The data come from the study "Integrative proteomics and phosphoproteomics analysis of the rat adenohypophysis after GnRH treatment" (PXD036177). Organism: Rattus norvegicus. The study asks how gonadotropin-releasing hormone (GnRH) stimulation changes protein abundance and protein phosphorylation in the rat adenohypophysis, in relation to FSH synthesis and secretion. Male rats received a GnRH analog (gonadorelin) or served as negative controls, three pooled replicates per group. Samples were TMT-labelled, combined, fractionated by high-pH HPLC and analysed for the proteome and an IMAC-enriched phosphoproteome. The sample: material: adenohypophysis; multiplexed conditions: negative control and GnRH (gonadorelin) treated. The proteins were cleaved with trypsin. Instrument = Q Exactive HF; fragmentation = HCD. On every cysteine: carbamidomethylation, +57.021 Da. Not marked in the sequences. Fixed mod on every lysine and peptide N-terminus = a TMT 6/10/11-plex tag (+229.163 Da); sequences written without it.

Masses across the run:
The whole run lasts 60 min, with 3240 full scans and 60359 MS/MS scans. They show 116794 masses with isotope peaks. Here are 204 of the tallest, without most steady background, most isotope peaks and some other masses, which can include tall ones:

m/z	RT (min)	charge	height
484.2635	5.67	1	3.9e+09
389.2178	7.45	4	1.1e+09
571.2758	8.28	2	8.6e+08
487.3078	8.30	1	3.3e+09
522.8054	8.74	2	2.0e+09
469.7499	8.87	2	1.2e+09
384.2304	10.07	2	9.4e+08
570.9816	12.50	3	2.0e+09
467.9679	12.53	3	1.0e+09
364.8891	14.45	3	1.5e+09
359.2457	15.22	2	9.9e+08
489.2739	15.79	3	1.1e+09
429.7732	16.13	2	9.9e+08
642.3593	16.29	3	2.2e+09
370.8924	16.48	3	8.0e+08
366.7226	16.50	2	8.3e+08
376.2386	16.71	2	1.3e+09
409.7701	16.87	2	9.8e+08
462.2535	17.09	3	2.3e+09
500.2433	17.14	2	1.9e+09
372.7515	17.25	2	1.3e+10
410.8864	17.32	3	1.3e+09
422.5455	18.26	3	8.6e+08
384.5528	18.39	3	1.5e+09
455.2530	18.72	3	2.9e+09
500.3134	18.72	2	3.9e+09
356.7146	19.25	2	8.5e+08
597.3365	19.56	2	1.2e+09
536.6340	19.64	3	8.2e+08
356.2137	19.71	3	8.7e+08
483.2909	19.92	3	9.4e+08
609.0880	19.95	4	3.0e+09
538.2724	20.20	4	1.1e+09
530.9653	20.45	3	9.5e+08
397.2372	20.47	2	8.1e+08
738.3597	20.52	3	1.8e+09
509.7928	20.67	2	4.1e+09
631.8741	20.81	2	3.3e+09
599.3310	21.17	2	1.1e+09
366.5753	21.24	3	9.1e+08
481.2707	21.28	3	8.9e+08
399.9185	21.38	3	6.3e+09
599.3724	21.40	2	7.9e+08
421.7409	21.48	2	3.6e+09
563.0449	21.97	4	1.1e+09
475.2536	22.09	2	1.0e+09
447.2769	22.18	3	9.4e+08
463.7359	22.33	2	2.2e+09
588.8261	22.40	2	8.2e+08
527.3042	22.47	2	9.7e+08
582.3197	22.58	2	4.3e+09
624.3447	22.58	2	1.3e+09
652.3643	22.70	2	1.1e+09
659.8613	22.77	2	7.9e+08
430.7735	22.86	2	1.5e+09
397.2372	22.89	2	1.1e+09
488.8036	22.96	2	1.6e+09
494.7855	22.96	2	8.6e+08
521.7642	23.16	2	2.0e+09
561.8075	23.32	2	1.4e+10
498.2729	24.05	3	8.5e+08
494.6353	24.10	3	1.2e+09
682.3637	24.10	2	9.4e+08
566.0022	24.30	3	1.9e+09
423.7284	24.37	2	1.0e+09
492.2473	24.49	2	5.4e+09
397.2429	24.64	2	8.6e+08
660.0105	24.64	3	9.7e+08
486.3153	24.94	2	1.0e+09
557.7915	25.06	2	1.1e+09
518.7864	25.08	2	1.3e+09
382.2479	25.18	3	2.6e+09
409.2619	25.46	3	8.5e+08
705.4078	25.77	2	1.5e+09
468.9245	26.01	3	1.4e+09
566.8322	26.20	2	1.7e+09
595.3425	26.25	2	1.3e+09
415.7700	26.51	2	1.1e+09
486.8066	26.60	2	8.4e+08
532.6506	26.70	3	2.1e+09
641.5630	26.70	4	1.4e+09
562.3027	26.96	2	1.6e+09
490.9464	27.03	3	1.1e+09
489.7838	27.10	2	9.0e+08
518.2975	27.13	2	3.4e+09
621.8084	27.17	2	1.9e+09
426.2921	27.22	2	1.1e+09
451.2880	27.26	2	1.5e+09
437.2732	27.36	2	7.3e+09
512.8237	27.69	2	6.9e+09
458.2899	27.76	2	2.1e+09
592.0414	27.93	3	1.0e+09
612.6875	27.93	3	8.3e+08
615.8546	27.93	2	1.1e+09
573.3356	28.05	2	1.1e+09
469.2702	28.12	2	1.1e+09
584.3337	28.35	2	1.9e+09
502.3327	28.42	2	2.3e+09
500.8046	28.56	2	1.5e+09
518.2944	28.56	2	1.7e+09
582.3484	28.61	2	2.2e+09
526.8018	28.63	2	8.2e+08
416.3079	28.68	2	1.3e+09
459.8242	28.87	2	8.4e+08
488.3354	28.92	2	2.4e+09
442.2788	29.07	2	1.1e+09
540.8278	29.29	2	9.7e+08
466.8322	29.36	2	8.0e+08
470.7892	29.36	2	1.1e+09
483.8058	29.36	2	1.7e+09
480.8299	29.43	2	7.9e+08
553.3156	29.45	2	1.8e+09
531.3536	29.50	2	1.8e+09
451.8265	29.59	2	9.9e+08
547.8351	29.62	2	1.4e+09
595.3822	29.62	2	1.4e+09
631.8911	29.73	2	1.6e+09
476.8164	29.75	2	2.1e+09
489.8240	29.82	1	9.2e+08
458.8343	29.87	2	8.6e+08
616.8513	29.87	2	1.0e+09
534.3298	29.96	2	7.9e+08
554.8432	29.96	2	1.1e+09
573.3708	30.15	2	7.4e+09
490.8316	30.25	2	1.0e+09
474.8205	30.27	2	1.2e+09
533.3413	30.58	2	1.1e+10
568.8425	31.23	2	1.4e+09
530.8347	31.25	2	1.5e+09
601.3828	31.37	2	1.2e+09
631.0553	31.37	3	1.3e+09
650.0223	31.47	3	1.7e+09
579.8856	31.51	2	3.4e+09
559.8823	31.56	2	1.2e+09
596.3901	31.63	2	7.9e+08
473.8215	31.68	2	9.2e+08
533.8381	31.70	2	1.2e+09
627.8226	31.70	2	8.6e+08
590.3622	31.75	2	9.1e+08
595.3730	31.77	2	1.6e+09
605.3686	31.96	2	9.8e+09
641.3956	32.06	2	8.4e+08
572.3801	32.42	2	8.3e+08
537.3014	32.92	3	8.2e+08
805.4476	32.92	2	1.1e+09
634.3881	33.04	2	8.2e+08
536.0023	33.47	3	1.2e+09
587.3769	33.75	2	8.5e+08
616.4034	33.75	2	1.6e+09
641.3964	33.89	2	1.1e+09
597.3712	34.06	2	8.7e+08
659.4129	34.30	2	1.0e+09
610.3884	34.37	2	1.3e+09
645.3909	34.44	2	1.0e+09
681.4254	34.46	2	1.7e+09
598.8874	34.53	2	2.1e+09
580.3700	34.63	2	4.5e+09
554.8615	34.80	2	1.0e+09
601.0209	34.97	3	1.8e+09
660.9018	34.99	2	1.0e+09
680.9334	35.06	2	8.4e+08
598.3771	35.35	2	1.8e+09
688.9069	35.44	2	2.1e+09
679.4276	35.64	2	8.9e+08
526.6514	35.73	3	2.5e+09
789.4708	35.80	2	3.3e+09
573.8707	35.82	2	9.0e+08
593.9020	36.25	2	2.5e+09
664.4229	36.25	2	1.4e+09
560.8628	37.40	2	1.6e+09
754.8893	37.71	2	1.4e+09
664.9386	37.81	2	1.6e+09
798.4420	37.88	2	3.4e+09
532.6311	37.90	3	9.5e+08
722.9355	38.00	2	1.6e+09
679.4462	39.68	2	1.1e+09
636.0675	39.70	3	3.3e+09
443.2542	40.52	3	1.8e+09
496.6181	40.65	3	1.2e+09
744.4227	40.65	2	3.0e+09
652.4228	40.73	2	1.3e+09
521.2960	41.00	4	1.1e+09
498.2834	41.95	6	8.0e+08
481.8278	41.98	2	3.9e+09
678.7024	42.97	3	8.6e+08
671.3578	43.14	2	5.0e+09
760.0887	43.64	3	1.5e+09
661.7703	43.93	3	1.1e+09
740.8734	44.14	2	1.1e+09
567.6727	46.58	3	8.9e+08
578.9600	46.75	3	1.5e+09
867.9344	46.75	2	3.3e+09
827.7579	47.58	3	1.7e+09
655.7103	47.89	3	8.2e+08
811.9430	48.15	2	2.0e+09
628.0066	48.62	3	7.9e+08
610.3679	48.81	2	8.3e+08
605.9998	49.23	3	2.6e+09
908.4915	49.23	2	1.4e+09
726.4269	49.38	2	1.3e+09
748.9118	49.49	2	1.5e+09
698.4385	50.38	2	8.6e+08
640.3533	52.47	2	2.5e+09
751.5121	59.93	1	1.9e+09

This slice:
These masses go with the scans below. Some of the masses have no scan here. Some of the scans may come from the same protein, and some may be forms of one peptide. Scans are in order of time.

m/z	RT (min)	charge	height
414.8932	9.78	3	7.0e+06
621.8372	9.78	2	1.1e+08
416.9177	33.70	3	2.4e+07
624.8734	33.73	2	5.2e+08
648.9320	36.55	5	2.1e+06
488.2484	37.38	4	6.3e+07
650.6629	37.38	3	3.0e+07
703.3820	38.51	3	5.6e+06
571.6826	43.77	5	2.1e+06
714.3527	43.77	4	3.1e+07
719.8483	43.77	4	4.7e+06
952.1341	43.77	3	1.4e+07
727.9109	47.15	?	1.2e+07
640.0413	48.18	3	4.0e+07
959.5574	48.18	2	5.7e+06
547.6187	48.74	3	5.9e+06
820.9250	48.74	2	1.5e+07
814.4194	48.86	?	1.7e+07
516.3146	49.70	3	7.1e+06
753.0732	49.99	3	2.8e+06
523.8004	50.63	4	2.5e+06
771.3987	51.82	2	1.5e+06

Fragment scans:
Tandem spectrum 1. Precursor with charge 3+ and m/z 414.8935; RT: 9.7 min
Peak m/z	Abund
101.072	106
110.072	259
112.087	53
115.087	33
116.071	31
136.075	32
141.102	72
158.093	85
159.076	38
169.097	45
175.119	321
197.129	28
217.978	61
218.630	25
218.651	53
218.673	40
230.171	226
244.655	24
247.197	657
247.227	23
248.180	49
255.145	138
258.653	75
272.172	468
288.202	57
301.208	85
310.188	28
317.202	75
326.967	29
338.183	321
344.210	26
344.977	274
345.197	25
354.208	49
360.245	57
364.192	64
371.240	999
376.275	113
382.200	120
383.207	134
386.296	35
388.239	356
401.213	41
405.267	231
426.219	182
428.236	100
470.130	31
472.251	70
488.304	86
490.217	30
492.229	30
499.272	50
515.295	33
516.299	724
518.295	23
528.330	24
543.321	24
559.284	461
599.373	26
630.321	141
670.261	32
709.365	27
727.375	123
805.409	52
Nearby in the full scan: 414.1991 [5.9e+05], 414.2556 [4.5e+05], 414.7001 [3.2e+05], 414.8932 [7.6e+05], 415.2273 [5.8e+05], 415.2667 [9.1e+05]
Peak assignments: 101.07 imm(Q); 112.09 imm(R-NH3); 141.10 internal PA-CO; 158.09 y1-NH3; 159.08 internal AS; 169.10 internal PA; 175.12 y1; 230.17 cleaved tag; 255.15 y2-NH3; 272.17 y2; 317.20 b1; 360.25 a2; 364.19 y7++; 383.21 y3-H2O; 388.24 b2; 401.21 y3; 472.25 y4; 488.30 a3; 499.27 b3-NH3; 516.30 b3; 559.28 y5; 630.32 y6; 709.37 y7-H2O; 727.38 y7
Peptide candidates:
* SAQPASAEPR - high, 99%
From: Talin 1 (Tln1, G3V852)

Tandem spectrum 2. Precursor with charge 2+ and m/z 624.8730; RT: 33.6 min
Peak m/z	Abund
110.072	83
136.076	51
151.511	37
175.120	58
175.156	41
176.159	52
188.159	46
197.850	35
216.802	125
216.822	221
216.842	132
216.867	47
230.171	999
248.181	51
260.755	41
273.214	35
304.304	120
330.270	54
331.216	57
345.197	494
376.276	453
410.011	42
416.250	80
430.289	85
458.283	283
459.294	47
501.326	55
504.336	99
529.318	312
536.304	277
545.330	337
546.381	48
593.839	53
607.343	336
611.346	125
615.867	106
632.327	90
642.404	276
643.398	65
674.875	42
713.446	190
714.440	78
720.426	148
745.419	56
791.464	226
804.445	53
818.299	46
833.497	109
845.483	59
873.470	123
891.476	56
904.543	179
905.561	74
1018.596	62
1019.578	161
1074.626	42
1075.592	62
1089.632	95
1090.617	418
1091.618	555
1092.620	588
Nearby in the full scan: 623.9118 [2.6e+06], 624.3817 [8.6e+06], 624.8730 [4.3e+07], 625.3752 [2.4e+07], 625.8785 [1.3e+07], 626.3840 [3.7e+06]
Peak assignments: 230.17 cleaved tag; 345.20 b1; 376.28 y1; 430.29 a2; 458.28 b2; 501.33 a3; 529.32 b3; 536.30 y2; 607.34 y3; 615.87 precursor-H2O++; 642.40 b4; 713.45 b5; 720.43 y4; 791.46 y5; 873.47 b6; 904.54 y6
Peptide candidates:
* DLALACK - high, 99%
From: Hsc70-interacting protein (St13, P50503)

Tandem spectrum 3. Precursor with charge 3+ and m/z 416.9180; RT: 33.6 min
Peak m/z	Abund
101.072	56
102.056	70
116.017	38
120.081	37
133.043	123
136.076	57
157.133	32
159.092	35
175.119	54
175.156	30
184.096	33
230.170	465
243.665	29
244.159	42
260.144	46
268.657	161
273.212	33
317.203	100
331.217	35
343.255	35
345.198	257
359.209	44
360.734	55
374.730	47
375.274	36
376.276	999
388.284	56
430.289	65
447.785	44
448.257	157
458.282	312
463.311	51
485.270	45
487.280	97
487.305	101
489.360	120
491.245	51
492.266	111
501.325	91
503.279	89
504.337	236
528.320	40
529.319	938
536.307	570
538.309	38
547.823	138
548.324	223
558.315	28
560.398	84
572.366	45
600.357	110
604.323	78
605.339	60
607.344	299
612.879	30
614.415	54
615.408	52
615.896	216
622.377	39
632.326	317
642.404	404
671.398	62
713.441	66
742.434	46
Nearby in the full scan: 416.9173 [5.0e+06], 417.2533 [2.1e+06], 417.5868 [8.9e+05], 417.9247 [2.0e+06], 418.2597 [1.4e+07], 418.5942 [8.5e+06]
Same neutral mass as scan 2, at another charge and at about the same time. Shared peaks include scan 2's b1, b2, b3, b4, b5, y1, y2 and y3.
Peak assignments: 133.04 imm(C(cam)); 230.17 cleaved tag; 260.14 y2-NH3++; 268.66 y2++; 317.20 a1; 345.20 b1; 376.28 y1; 430.29 a2; 458.28 b2; 501.33 a3; 529.32 b3; 536.31 y2; 607.34 y3; 642.40 b4; 713.44 b5
Peptide candidates:
* DLALACK - high, 98%
From: Hsc70-interacting protein (St13, P50503)

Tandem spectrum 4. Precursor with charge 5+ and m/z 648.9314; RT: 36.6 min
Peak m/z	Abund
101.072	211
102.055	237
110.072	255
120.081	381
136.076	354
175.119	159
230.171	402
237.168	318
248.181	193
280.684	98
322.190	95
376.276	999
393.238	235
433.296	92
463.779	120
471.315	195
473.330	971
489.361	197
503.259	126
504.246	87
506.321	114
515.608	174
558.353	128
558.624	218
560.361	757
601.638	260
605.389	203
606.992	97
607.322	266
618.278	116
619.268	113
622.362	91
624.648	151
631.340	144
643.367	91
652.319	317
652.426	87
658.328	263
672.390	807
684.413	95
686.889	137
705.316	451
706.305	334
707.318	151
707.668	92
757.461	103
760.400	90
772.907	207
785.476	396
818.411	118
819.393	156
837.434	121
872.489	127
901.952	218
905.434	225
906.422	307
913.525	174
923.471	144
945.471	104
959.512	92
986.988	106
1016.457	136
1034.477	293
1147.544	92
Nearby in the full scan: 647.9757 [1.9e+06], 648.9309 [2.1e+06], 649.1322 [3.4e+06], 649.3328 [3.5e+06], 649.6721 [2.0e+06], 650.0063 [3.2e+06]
Peak assignments: 102.06 imm(E); 110.07 imm(H); 120.08 imm(F); 230.17 cleaved tag; 237.17 y2++; 280.68 y3++; 376.28 y1; 463.78 b4++; 473.33 y2; 515.61 b10+++; 558.62 b11+++; 560.36 y3; 601.64 b12+++; 622.36 b7++; 686.89 b8++; 772.91 b10++; 837.43 b11++; 901.95 b12++; 906.42 y14++; 945.47 b13++; 986.99 b14-H2O++
Peptide candidates:
* SKDHFGLEGDEESTM[+15.9949]LEDSVSPK - high, 99%
From: Talin 1 (Tln1, G3V852)

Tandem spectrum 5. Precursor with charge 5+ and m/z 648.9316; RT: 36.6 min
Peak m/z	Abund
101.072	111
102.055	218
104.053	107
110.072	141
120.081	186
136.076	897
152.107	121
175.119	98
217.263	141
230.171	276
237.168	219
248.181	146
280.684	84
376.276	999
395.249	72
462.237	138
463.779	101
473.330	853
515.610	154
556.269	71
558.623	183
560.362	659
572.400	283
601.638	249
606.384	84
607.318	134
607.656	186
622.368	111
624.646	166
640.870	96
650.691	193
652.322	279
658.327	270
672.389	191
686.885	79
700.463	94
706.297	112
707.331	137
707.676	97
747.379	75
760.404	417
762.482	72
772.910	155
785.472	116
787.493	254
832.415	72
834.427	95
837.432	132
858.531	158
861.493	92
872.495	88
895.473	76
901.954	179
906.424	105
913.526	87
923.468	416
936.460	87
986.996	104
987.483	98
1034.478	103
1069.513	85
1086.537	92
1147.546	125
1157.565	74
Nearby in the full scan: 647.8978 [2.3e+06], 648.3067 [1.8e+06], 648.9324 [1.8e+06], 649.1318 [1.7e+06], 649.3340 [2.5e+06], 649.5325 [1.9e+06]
Same precursor as scan 4 and at about the same time. Recurring here: scan 4's b12++, b12+++, y1, y2, y2++, y3, y3++ and y14++.
Peak assignments: 102.06 imm(E); 104.05 imm(M); 110.07 imm(H); 120.08 imm(F); 230.17 cleaved tag; 237.17 y2++; 280.68 y3++; 376.28 y1; 395.25 b3++; 463.78 b4++; 473.33 y2; 515.61 b10+++; 558.62 b11+++; 560.36 y3; 601.64 b12+++; 622.37 b7++; 686.89 b8++; 772.91 b10++; 837.43 b11++; 861.49 y6; 901.95 b12++; 906.42 y14++; 936.46 b13-H2O++; 987.00 b14-H2O++; 987.48 b14-NH3++; 1069.51 b15++
Peptide candidates:
* SKDHFGLEGDEESTM[+15.9949]LEDSVSPK - high, 99%
From: Talin 1 (Tln1, G3V852)

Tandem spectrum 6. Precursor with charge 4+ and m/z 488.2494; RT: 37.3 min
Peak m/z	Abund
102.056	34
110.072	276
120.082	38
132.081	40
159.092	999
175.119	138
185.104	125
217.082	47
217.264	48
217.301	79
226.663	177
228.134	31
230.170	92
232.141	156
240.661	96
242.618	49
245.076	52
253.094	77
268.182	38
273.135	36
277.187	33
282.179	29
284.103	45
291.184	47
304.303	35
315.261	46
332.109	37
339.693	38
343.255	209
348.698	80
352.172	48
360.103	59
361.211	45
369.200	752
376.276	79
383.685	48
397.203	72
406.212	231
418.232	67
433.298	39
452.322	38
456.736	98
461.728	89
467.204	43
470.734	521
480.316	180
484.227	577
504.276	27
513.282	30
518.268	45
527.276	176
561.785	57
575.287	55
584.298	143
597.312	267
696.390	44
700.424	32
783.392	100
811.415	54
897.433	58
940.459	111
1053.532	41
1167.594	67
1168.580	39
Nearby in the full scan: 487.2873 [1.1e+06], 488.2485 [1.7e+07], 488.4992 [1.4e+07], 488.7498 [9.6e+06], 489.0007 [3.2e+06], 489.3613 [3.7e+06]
Peak assignments: 102.06 imm(E); 110.07 imm(H); 159.09 imm(W); 175.12 y1; 185.10 y3++; 217.08 internal TD; 228.13 internal LN; 230.17 cleaved tag; 232.14 y2; 240.66 b2++; 242.62 y4++; 245.08 internal DE; 253.09 internal DH; 282.18 b3-H2O++; 291.18 b3++; 315.26 a1; 332.11 internal TDD; 339.69 b4-H2O++; 343.26 b1; 348.70 b4++; 352.17 y3-NH3; 360.10 internal DDE; 369.20 y3; 383.69 y6-NH3++; 397.20 b5-H2O++; 406.21 b5++; 452.32 a2; 461.73 b6-H2O++; 467.20 y4-NH3; 470.73 b6++; 480.32 b2; 484.23 y4; 518.27 b7-H2O++; 527.28 b7++; 575.29 b8-H2O++; 584.30 b8++; 597.31 y5; 696.39 b4; 783.39 y6; 811.42 b5; 897.43 y7; 940.46 b6; 1167.59 b8
Peptide candidates:
* LHTDDELNWLDHGR - high, 99%
From: Talin 1 (Tln1, G3V852)

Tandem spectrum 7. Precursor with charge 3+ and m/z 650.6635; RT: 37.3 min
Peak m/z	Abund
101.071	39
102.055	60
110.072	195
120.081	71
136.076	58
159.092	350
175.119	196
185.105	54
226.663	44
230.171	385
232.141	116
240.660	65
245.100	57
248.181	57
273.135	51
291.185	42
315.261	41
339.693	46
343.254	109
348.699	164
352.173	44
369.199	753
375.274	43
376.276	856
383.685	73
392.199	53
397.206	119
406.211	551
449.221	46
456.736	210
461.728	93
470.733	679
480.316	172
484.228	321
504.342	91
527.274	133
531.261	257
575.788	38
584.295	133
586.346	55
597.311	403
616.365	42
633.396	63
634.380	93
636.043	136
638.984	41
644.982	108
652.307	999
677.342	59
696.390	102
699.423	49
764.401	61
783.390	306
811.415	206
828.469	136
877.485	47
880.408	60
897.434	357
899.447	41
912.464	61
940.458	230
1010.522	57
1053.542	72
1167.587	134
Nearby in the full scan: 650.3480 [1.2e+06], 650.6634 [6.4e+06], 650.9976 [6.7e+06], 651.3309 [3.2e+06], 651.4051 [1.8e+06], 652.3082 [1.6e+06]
Same neutral mass as scan 6, at another charge and at about the same time. The peaks in common include that scan's y1, y2, y3, y3++, y4, y5, y6 and y7.
Peak assignments: 102.06 imm(E); 110.07 imm(H); 159.09 imm(W); 175.12 y1; 185.11 y3++; 230.17 cleaved tag; 232.14 y2; 240.66 b2++; 291.19 b3++; 315.26 a1; 339.69 b4-H2O++; 343.25 b1; 348.70 b4++; 352.17 y3-NH3; 369.20 y3; 383.69 y6-NH3++; 392.20 y6++; 397.21 b5-H2O++; 406.21 b5++; 449.22 y7++; 461.73 b6-H2O++; 470.73 b6++; 480.32 b2; 484.23 y4; 527.27 b7++; 575.79 b8-NH3++; 584.30 b8++; 597.31 y5; 644.98 precursor-NH3+++; 677.34 b9++; 696.39 b4; 783.39 y6; 811.42 b5; 880.41 y7-NH3; 897.43 y7; 912.46 a6; 940.46 b6; 1010.52 y8; 1053.54 b7; 1167.59 b8
Peptide candidates:
* LHTDDELNWLDHGR - high, 99%
From: Talin 1 (Tln1, G3V852)

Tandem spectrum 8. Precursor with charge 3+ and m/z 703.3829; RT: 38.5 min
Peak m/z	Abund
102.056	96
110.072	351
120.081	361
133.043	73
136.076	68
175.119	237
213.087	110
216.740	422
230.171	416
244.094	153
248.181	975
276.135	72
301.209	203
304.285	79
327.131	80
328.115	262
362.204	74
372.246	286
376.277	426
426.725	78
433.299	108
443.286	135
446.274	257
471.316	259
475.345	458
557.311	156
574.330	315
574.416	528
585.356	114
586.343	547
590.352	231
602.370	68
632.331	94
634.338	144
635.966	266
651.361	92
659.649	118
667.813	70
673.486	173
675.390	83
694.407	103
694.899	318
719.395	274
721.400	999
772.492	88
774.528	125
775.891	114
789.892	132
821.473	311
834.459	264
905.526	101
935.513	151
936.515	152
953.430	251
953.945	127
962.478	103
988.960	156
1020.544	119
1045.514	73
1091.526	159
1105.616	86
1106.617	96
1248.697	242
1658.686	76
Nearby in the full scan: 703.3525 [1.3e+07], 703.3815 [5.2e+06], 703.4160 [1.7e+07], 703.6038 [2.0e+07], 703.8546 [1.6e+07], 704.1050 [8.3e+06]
Peak assignments: 102.06 imm(E); 120.08 imm(F); 230.17 cleaved tag; 301.21 b1; 372.25 b2; 376.28 y1; 443.29 b3; 475.35 y2; 574.42 y3; 590.35 b4; 673.49 y4; 719.40 b5; 774.53 y5; 962.48 b7; 1091.53 b8
Peptide candidates:
* AAAFEDQENETVVVK - high, 99%
From: Talin 1 (Tln1, G3V852)

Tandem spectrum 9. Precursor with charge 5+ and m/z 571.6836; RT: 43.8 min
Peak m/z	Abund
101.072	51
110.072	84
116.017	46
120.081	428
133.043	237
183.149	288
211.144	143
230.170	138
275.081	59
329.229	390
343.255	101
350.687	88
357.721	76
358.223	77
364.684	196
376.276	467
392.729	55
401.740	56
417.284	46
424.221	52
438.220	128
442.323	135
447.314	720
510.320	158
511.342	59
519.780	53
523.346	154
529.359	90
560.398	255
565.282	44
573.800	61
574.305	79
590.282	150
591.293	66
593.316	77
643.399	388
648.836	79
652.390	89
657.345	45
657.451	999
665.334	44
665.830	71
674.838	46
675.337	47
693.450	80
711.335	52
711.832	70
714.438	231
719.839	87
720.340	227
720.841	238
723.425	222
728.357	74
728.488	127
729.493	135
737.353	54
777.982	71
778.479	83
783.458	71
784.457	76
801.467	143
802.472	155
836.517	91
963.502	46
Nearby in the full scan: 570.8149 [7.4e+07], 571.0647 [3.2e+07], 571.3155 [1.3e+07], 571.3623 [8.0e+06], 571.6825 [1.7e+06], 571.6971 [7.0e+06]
Peak assignments: 101.07 imm(Q); 110.07 imm(H); 120.08 imm(F); 133.04 imm(C(cam)); 230.17 cleaved tag; 376.28 y1; 519.78 y7++; 590.28 b3; 593.32 y8++; 648.84 y9-NH3++; 657.35 y9++; 737.35 b4
Peptide candidates:
* ACEFAGFQCQIQFGPHNEQK - fairly high, 90%
From: Talin 1 (Tln1, G3V852)

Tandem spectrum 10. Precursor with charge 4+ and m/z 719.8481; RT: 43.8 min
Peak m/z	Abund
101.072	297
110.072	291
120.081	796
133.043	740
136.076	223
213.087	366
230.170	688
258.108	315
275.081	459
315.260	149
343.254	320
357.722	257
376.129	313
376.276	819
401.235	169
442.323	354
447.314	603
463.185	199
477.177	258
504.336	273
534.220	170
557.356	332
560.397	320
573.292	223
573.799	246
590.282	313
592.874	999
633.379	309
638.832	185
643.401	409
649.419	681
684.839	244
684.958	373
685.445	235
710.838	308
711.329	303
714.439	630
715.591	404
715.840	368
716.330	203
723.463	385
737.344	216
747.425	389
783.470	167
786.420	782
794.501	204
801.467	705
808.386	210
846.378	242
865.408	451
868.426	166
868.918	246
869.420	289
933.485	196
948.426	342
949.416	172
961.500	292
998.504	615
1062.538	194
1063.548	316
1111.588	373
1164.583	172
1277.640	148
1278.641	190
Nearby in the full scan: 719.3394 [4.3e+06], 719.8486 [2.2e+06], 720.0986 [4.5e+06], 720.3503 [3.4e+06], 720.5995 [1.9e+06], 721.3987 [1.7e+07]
Peak assignments: none
Peptide candidates: unidentified

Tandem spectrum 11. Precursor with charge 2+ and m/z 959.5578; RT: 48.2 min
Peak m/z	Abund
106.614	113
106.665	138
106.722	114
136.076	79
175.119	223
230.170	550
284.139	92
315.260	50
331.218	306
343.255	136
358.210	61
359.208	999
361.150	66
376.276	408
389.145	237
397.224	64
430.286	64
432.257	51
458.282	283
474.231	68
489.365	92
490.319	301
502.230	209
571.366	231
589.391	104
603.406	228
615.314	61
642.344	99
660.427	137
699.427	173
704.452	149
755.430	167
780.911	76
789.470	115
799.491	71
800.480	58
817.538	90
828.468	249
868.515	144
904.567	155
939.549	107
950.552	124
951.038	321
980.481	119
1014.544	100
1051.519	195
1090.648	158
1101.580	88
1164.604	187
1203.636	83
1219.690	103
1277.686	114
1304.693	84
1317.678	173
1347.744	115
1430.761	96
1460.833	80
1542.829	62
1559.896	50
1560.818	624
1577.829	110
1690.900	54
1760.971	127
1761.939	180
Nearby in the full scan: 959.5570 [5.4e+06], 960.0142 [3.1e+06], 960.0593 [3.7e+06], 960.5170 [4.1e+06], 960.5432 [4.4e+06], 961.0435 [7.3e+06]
Peak assignments: 230.17 cleaved tag; 331.22 a1; 359.21 b1; 376.28 y1; 430.29 a2; 458.28 b2; 489.37 y2; 571.37 b3; 603.41 y3; 699.43 b4; 704.45 y4; 817.54 y5; 828.47 b5; 904.57 y6; 950.55 precursor-H2O++; 951.04 precursor-NH3++; 1014.54 b6; 1090.65 y7; 1101.58 b7; 1219.69 y8; 1347.74 y9; 1460.83 y10; 1542.83 b11; 1559.90 y11
Peptide candidates:
* EVIQEWSLTNIK - high, 99%
From: Talin 1 (Tln1, G3V852)
Looks chimeric with: EPWLLASQYQDAIR/2 at m/z 960.02, with 175.12 y1; 642.34 b3; 755.43 b4; 868.52 b5; 939.55 b6; 980.48 y8; 1051.52 y9; 1164.60 y10; 1277.69 y11; 1560.82 y13

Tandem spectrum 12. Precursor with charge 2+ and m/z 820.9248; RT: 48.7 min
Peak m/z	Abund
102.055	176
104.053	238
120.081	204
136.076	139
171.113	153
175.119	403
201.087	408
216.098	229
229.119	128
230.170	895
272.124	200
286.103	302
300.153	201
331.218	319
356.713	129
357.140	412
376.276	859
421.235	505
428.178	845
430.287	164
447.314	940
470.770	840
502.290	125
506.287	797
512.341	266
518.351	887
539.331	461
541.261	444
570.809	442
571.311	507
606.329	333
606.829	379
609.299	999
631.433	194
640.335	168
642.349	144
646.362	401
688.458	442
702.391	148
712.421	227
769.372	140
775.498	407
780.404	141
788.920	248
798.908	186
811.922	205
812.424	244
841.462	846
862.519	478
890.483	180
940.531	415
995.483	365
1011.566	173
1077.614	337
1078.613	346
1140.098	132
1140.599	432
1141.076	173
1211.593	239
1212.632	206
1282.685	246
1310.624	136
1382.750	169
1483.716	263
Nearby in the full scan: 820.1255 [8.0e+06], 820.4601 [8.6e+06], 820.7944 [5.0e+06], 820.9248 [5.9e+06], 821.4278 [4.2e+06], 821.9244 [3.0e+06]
Peak assignments: 104.05 imm(M); 175.12 y1; 230.17 cleaved tag; 331.22 b1; 430.29 b2; 646.36 b4; 811.92 precursor-H2O++; 812.42 precursor-H2O++ iso1; 890.48 b6; 995.48 y8; 1310.62 y11
Peptide candidates:
* TVTDMLMTICAR - fairly high, 90%
From: Talin 1 (Tln1, G3V852)

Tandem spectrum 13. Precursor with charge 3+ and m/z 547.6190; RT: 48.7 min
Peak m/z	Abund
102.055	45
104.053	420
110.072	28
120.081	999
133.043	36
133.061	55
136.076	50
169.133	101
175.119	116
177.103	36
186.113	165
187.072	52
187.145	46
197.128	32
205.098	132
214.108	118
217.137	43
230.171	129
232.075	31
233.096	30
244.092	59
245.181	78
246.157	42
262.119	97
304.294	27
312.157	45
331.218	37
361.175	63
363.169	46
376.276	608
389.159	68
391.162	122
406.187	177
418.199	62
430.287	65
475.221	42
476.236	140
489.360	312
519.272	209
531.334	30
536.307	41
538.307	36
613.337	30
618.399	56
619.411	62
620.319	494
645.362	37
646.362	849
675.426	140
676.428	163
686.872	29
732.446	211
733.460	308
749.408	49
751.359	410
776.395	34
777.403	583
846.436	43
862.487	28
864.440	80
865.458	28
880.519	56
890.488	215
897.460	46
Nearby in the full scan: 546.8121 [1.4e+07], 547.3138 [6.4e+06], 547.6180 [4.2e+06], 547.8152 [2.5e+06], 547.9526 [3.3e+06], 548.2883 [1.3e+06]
The same neutral mass as scan 12, at another charge and at about the same time. The peaks in common include scan 12's b1, b2, b4, b6 and y1.
Peak assignments: 104.05 imm(M); 133.04 imm(C(cam)); 175.12 y1; 230.17 cleaved tag; 232.08 internal CA; 233.10 internal MT; 246.16 y2; 331.22 b1; 389.16 y3-NH3; 406.19 y3; 430.29 b2; 519.27 y4; 531.33 b3; 620.32 y5; 646.36 b4; 749.41 a5; 751.36 y6; 777.40 b5; 846.44 y7-H2O; 862.49 a6; 864.44 y7; 890.49 b6
Peptide candidates:
* TVTDMLMTICAR - high, 99%
From: Talin 1 (Tln1, G3V852)

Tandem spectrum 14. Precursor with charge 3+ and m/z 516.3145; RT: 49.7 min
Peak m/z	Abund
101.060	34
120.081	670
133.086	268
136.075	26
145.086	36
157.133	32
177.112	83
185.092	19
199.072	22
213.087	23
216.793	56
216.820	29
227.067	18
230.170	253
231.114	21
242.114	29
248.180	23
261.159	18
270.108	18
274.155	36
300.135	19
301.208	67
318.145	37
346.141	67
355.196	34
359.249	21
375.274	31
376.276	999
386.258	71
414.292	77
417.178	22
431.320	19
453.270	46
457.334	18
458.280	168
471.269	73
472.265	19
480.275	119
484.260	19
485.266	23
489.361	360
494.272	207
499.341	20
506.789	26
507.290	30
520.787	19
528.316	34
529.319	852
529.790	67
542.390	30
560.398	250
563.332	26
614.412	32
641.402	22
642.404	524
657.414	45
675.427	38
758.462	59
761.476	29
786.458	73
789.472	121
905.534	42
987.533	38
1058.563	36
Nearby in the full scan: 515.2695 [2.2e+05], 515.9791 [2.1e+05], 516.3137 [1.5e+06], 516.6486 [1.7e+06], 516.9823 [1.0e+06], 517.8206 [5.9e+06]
Peak assignments: 120.08 imm(F); 199.07 internal T[-18.0106]D; 230.17 cleaved tag; 231.11 internal FT[-18.0106]; 261.16 internal LF; 270.11 internal T[-18.0106]DA; 301.21 b1; 346.14 internal FT[-18.0106]D; 359.25 y1-NH3; 376.28 y1; 414.29 b2; 417.18 internal FT[-18.0106]DA; 453.27 y6++; 489.36 y2; 529.32 b3; 542.39 y3-H2O; 560.40 y3; 614.41 a4; 642.40 b4; 657.41 y4-H2O; 675.43 y4; 758.46 y5; 761.48 a5; 789.47 b5; 905.53 y6; 987.53 b7
Peptide candidates:
* AIDLFT[-18.0106]DAIK - medium, 70%
* AIDLFTD[-18.0106]AIK - very low, 20%
Same sequence; the site is what is uncertain.
From: Hsc70-interacting protein (St13, P50503)

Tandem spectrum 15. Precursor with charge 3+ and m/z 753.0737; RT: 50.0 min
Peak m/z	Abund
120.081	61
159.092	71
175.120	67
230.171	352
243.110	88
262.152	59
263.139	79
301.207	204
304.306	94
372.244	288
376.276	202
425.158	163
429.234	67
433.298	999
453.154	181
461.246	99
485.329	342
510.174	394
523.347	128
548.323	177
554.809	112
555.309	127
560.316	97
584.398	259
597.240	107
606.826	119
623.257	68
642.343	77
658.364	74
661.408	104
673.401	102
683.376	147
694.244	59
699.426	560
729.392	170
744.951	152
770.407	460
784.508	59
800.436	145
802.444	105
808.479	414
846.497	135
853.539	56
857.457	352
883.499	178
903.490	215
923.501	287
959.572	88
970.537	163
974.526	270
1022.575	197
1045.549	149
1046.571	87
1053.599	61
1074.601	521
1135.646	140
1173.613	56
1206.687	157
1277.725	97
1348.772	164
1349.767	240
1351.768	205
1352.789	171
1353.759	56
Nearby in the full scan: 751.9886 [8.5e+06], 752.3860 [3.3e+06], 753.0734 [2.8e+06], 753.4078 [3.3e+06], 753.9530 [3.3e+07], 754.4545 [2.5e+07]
Peak assignments: 175.12 y1; 230.17 cleaved tag; 262.15 y2; 461.25 y4; 560.32 y5; 658.36 b4; 673.40 y6; 729.39 b5; 800.44 b6; 802.44 y7; 857.46 b7; 903.49 y8; 970.54 b8; 974.53 y9; 1045.55 y10; 1173.61 y11
Peptide candidates:
* LN[+0.9840]EAAAGLNQAATELVQASR - fairly high, 95%
From: Talin 1 (Tln1, G3V852)

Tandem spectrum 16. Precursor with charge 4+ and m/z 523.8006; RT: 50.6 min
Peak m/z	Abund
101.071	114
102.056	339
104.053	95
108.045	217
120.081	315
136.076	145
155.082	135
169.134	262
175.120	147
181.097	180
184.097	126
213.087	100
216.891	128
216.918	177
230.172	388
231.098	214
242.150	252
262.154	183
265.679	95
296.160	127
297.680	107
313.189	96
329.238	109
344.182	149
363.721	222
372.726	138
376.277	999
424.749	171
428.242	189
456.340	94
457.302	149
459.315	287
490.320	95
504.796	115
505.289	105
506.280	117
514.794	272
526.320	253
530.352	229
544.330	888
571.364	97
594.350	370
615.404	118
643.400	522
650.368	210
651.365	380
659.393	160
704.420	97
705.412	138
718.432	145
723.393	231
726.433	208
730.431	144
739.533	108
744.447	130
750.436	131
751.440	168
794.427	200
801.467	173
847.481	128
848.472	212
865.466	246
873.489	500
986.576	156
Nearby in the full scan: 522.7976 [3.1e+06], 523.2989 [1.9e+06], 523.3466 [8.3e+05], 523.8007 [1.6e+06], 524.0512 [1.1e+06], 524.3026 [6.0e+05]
Peak assignments: 101.07 imm(Q); 102.06 imm(E); 104.05 imm(M); 213.09 internal TE-H2O; 230.17 cleaved tag; 231.10 internal TE; 242.15 internal IQ; 265.68 y3-CH4SO++; 297.68 y3++; 313.19 internal IQA; 329.24 b1; 344.18 internal TEL; 376.28 y1; 457.30 b3; 459.32 y2-CH4SO; 506.28 y2-NH3; 526.32 b4-H2O; 530.35 y3-CH4SO; 544.33 b4; 594.35 y3; 615.40 a5; 643.40 b5; 659.39 y4-CH4SO; 723.39 y4; 726.43 b6-H2O; 730.43 y5-CH4SO; 744.45 b6; 794.43 y5; 801.47 y6-CH4SO; 865.47 y6; 873.49 b7; 986.58 b8
Peptide candidates:
* VAGSVTELIQAAEAM[+15.9949]K - high, 99%
From: Talin 1 (Tln1, G3V852)

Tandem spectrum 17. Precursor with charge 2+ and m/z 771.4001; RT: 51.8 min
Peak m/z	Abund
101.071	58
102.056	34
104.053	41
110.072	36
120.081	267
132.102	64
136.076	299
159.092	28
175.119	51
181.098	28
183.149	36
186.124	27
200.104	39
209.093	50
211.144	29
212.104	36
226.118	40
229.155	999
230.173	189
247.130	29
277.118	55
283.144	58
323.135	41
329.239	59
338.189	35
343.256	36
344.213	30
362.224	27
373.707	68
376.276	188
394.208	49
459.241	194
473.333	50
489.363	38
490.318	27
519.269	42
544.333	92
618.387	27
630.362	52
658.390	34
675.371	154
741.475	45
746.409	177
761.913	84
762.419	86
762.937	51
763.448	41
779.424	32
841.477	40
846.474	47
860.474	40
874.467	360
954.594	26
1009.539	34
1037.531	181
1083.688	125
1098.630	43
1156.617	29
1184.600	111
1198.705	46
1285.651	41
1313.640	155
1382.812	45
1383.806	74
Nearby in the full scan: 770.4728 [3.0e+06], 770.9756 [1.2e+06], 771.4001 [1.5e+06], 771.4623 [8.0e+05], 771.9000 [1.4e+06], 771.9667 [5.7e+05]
Peak assignments: 101.07 imm(Q); 102.06 imm(E); 104.05 imm(M); 120.08 imm(F); 132.10 y1; 136.08 imm(Y); 200.10 internal AQ; 211.14 y2-H2O; 229.16 y2; 277.12 internal FE; 329.24 b1; 544.33 b3; 675.37 b4; 746.41 b5; 846.47 a6; 874.47 b6; 1009.54 a7; 1037.53 b7; 1184.60 b8; 1285.65 a9; 1313.64 b9
Peptide candidates:
* VSQMAQYFEPL - high, 99%
From: Talin 1 (Tln1, G3V852)

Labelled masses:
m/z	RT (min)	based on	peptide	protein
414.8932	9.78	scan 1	SAQPASAEPR	Tln1
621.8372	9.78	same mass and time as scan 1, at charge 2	SAQPASAEPR	Tln1
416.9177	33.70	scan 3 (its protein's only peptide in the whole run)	DLALACK	St13 (rests on one peptide)
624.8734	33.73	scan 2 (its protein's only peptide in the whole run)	DLALACK	St13 (rests on one peptide)
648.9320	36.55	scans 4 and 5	SKDHFGLEGDEESTM[+15.9949]LEDSVSPK	Tln1
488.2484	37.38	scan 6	LHTDDELNWLDHGR	Tln1
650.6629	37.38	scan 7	LHTDDELNWLDHGR	Tln1
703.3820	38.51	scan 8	AAAFEDQENETVVVK	Tln1
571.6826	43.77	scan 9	ACEFAGFQCQIQFGPHNEQK	Tln1
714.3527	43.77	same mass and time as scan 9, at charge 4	ACEFAGFQCQIQFGPHNEQK	Tln1
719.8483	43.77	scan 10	unlabelled	-
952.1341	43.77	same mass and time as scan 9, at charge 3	ACEFAGFQCQIQFGPHNEQK	Tln1
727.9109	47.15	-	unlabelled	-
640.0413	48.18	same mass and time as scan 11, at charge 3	EVIQEWSLTNIK	Tln1
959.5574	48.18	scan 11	EVIQEWSLTNIK	Tln1
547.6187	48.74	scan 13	TVTDMLMTICAR	Tln1
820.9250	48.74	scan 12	TVTDMLMTICAR	Tln1
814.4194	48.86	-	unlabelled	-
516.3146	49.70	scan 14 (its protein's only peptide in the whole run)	AIDLFT[-18.0106]DAIK (site uncertain)	St13 (rests on one peptide)
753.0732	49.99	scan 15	LN[+0.9840]EAAAGLNQAATELVQASR	Tln1
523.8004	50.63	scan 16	VAGSVTELIQAAEAM[+15.9949]K	Tln1
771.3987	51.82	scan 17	VSQMAQYFEPL	Tln1

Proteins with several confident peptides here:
- Scans 1, 4, 5, 6, 7, 8, 9, 11, 12, 13, 15, 16 and 17: 10 peptides of Talin 1 (Tln1, G3V852). These scans cover residues 107-118, 165-178, 235-254, 346-357, 454-476, 674-683, 1291-1310, 1780-1790, 2325-2340 and 2526-2540 of its 2590 residues.
- Scans 2, 3 and 14: 2 peptides of Hsc70-interacting protein (St13, P50503). These scans cover residues 132-141 and 203-209 of its 368 residues.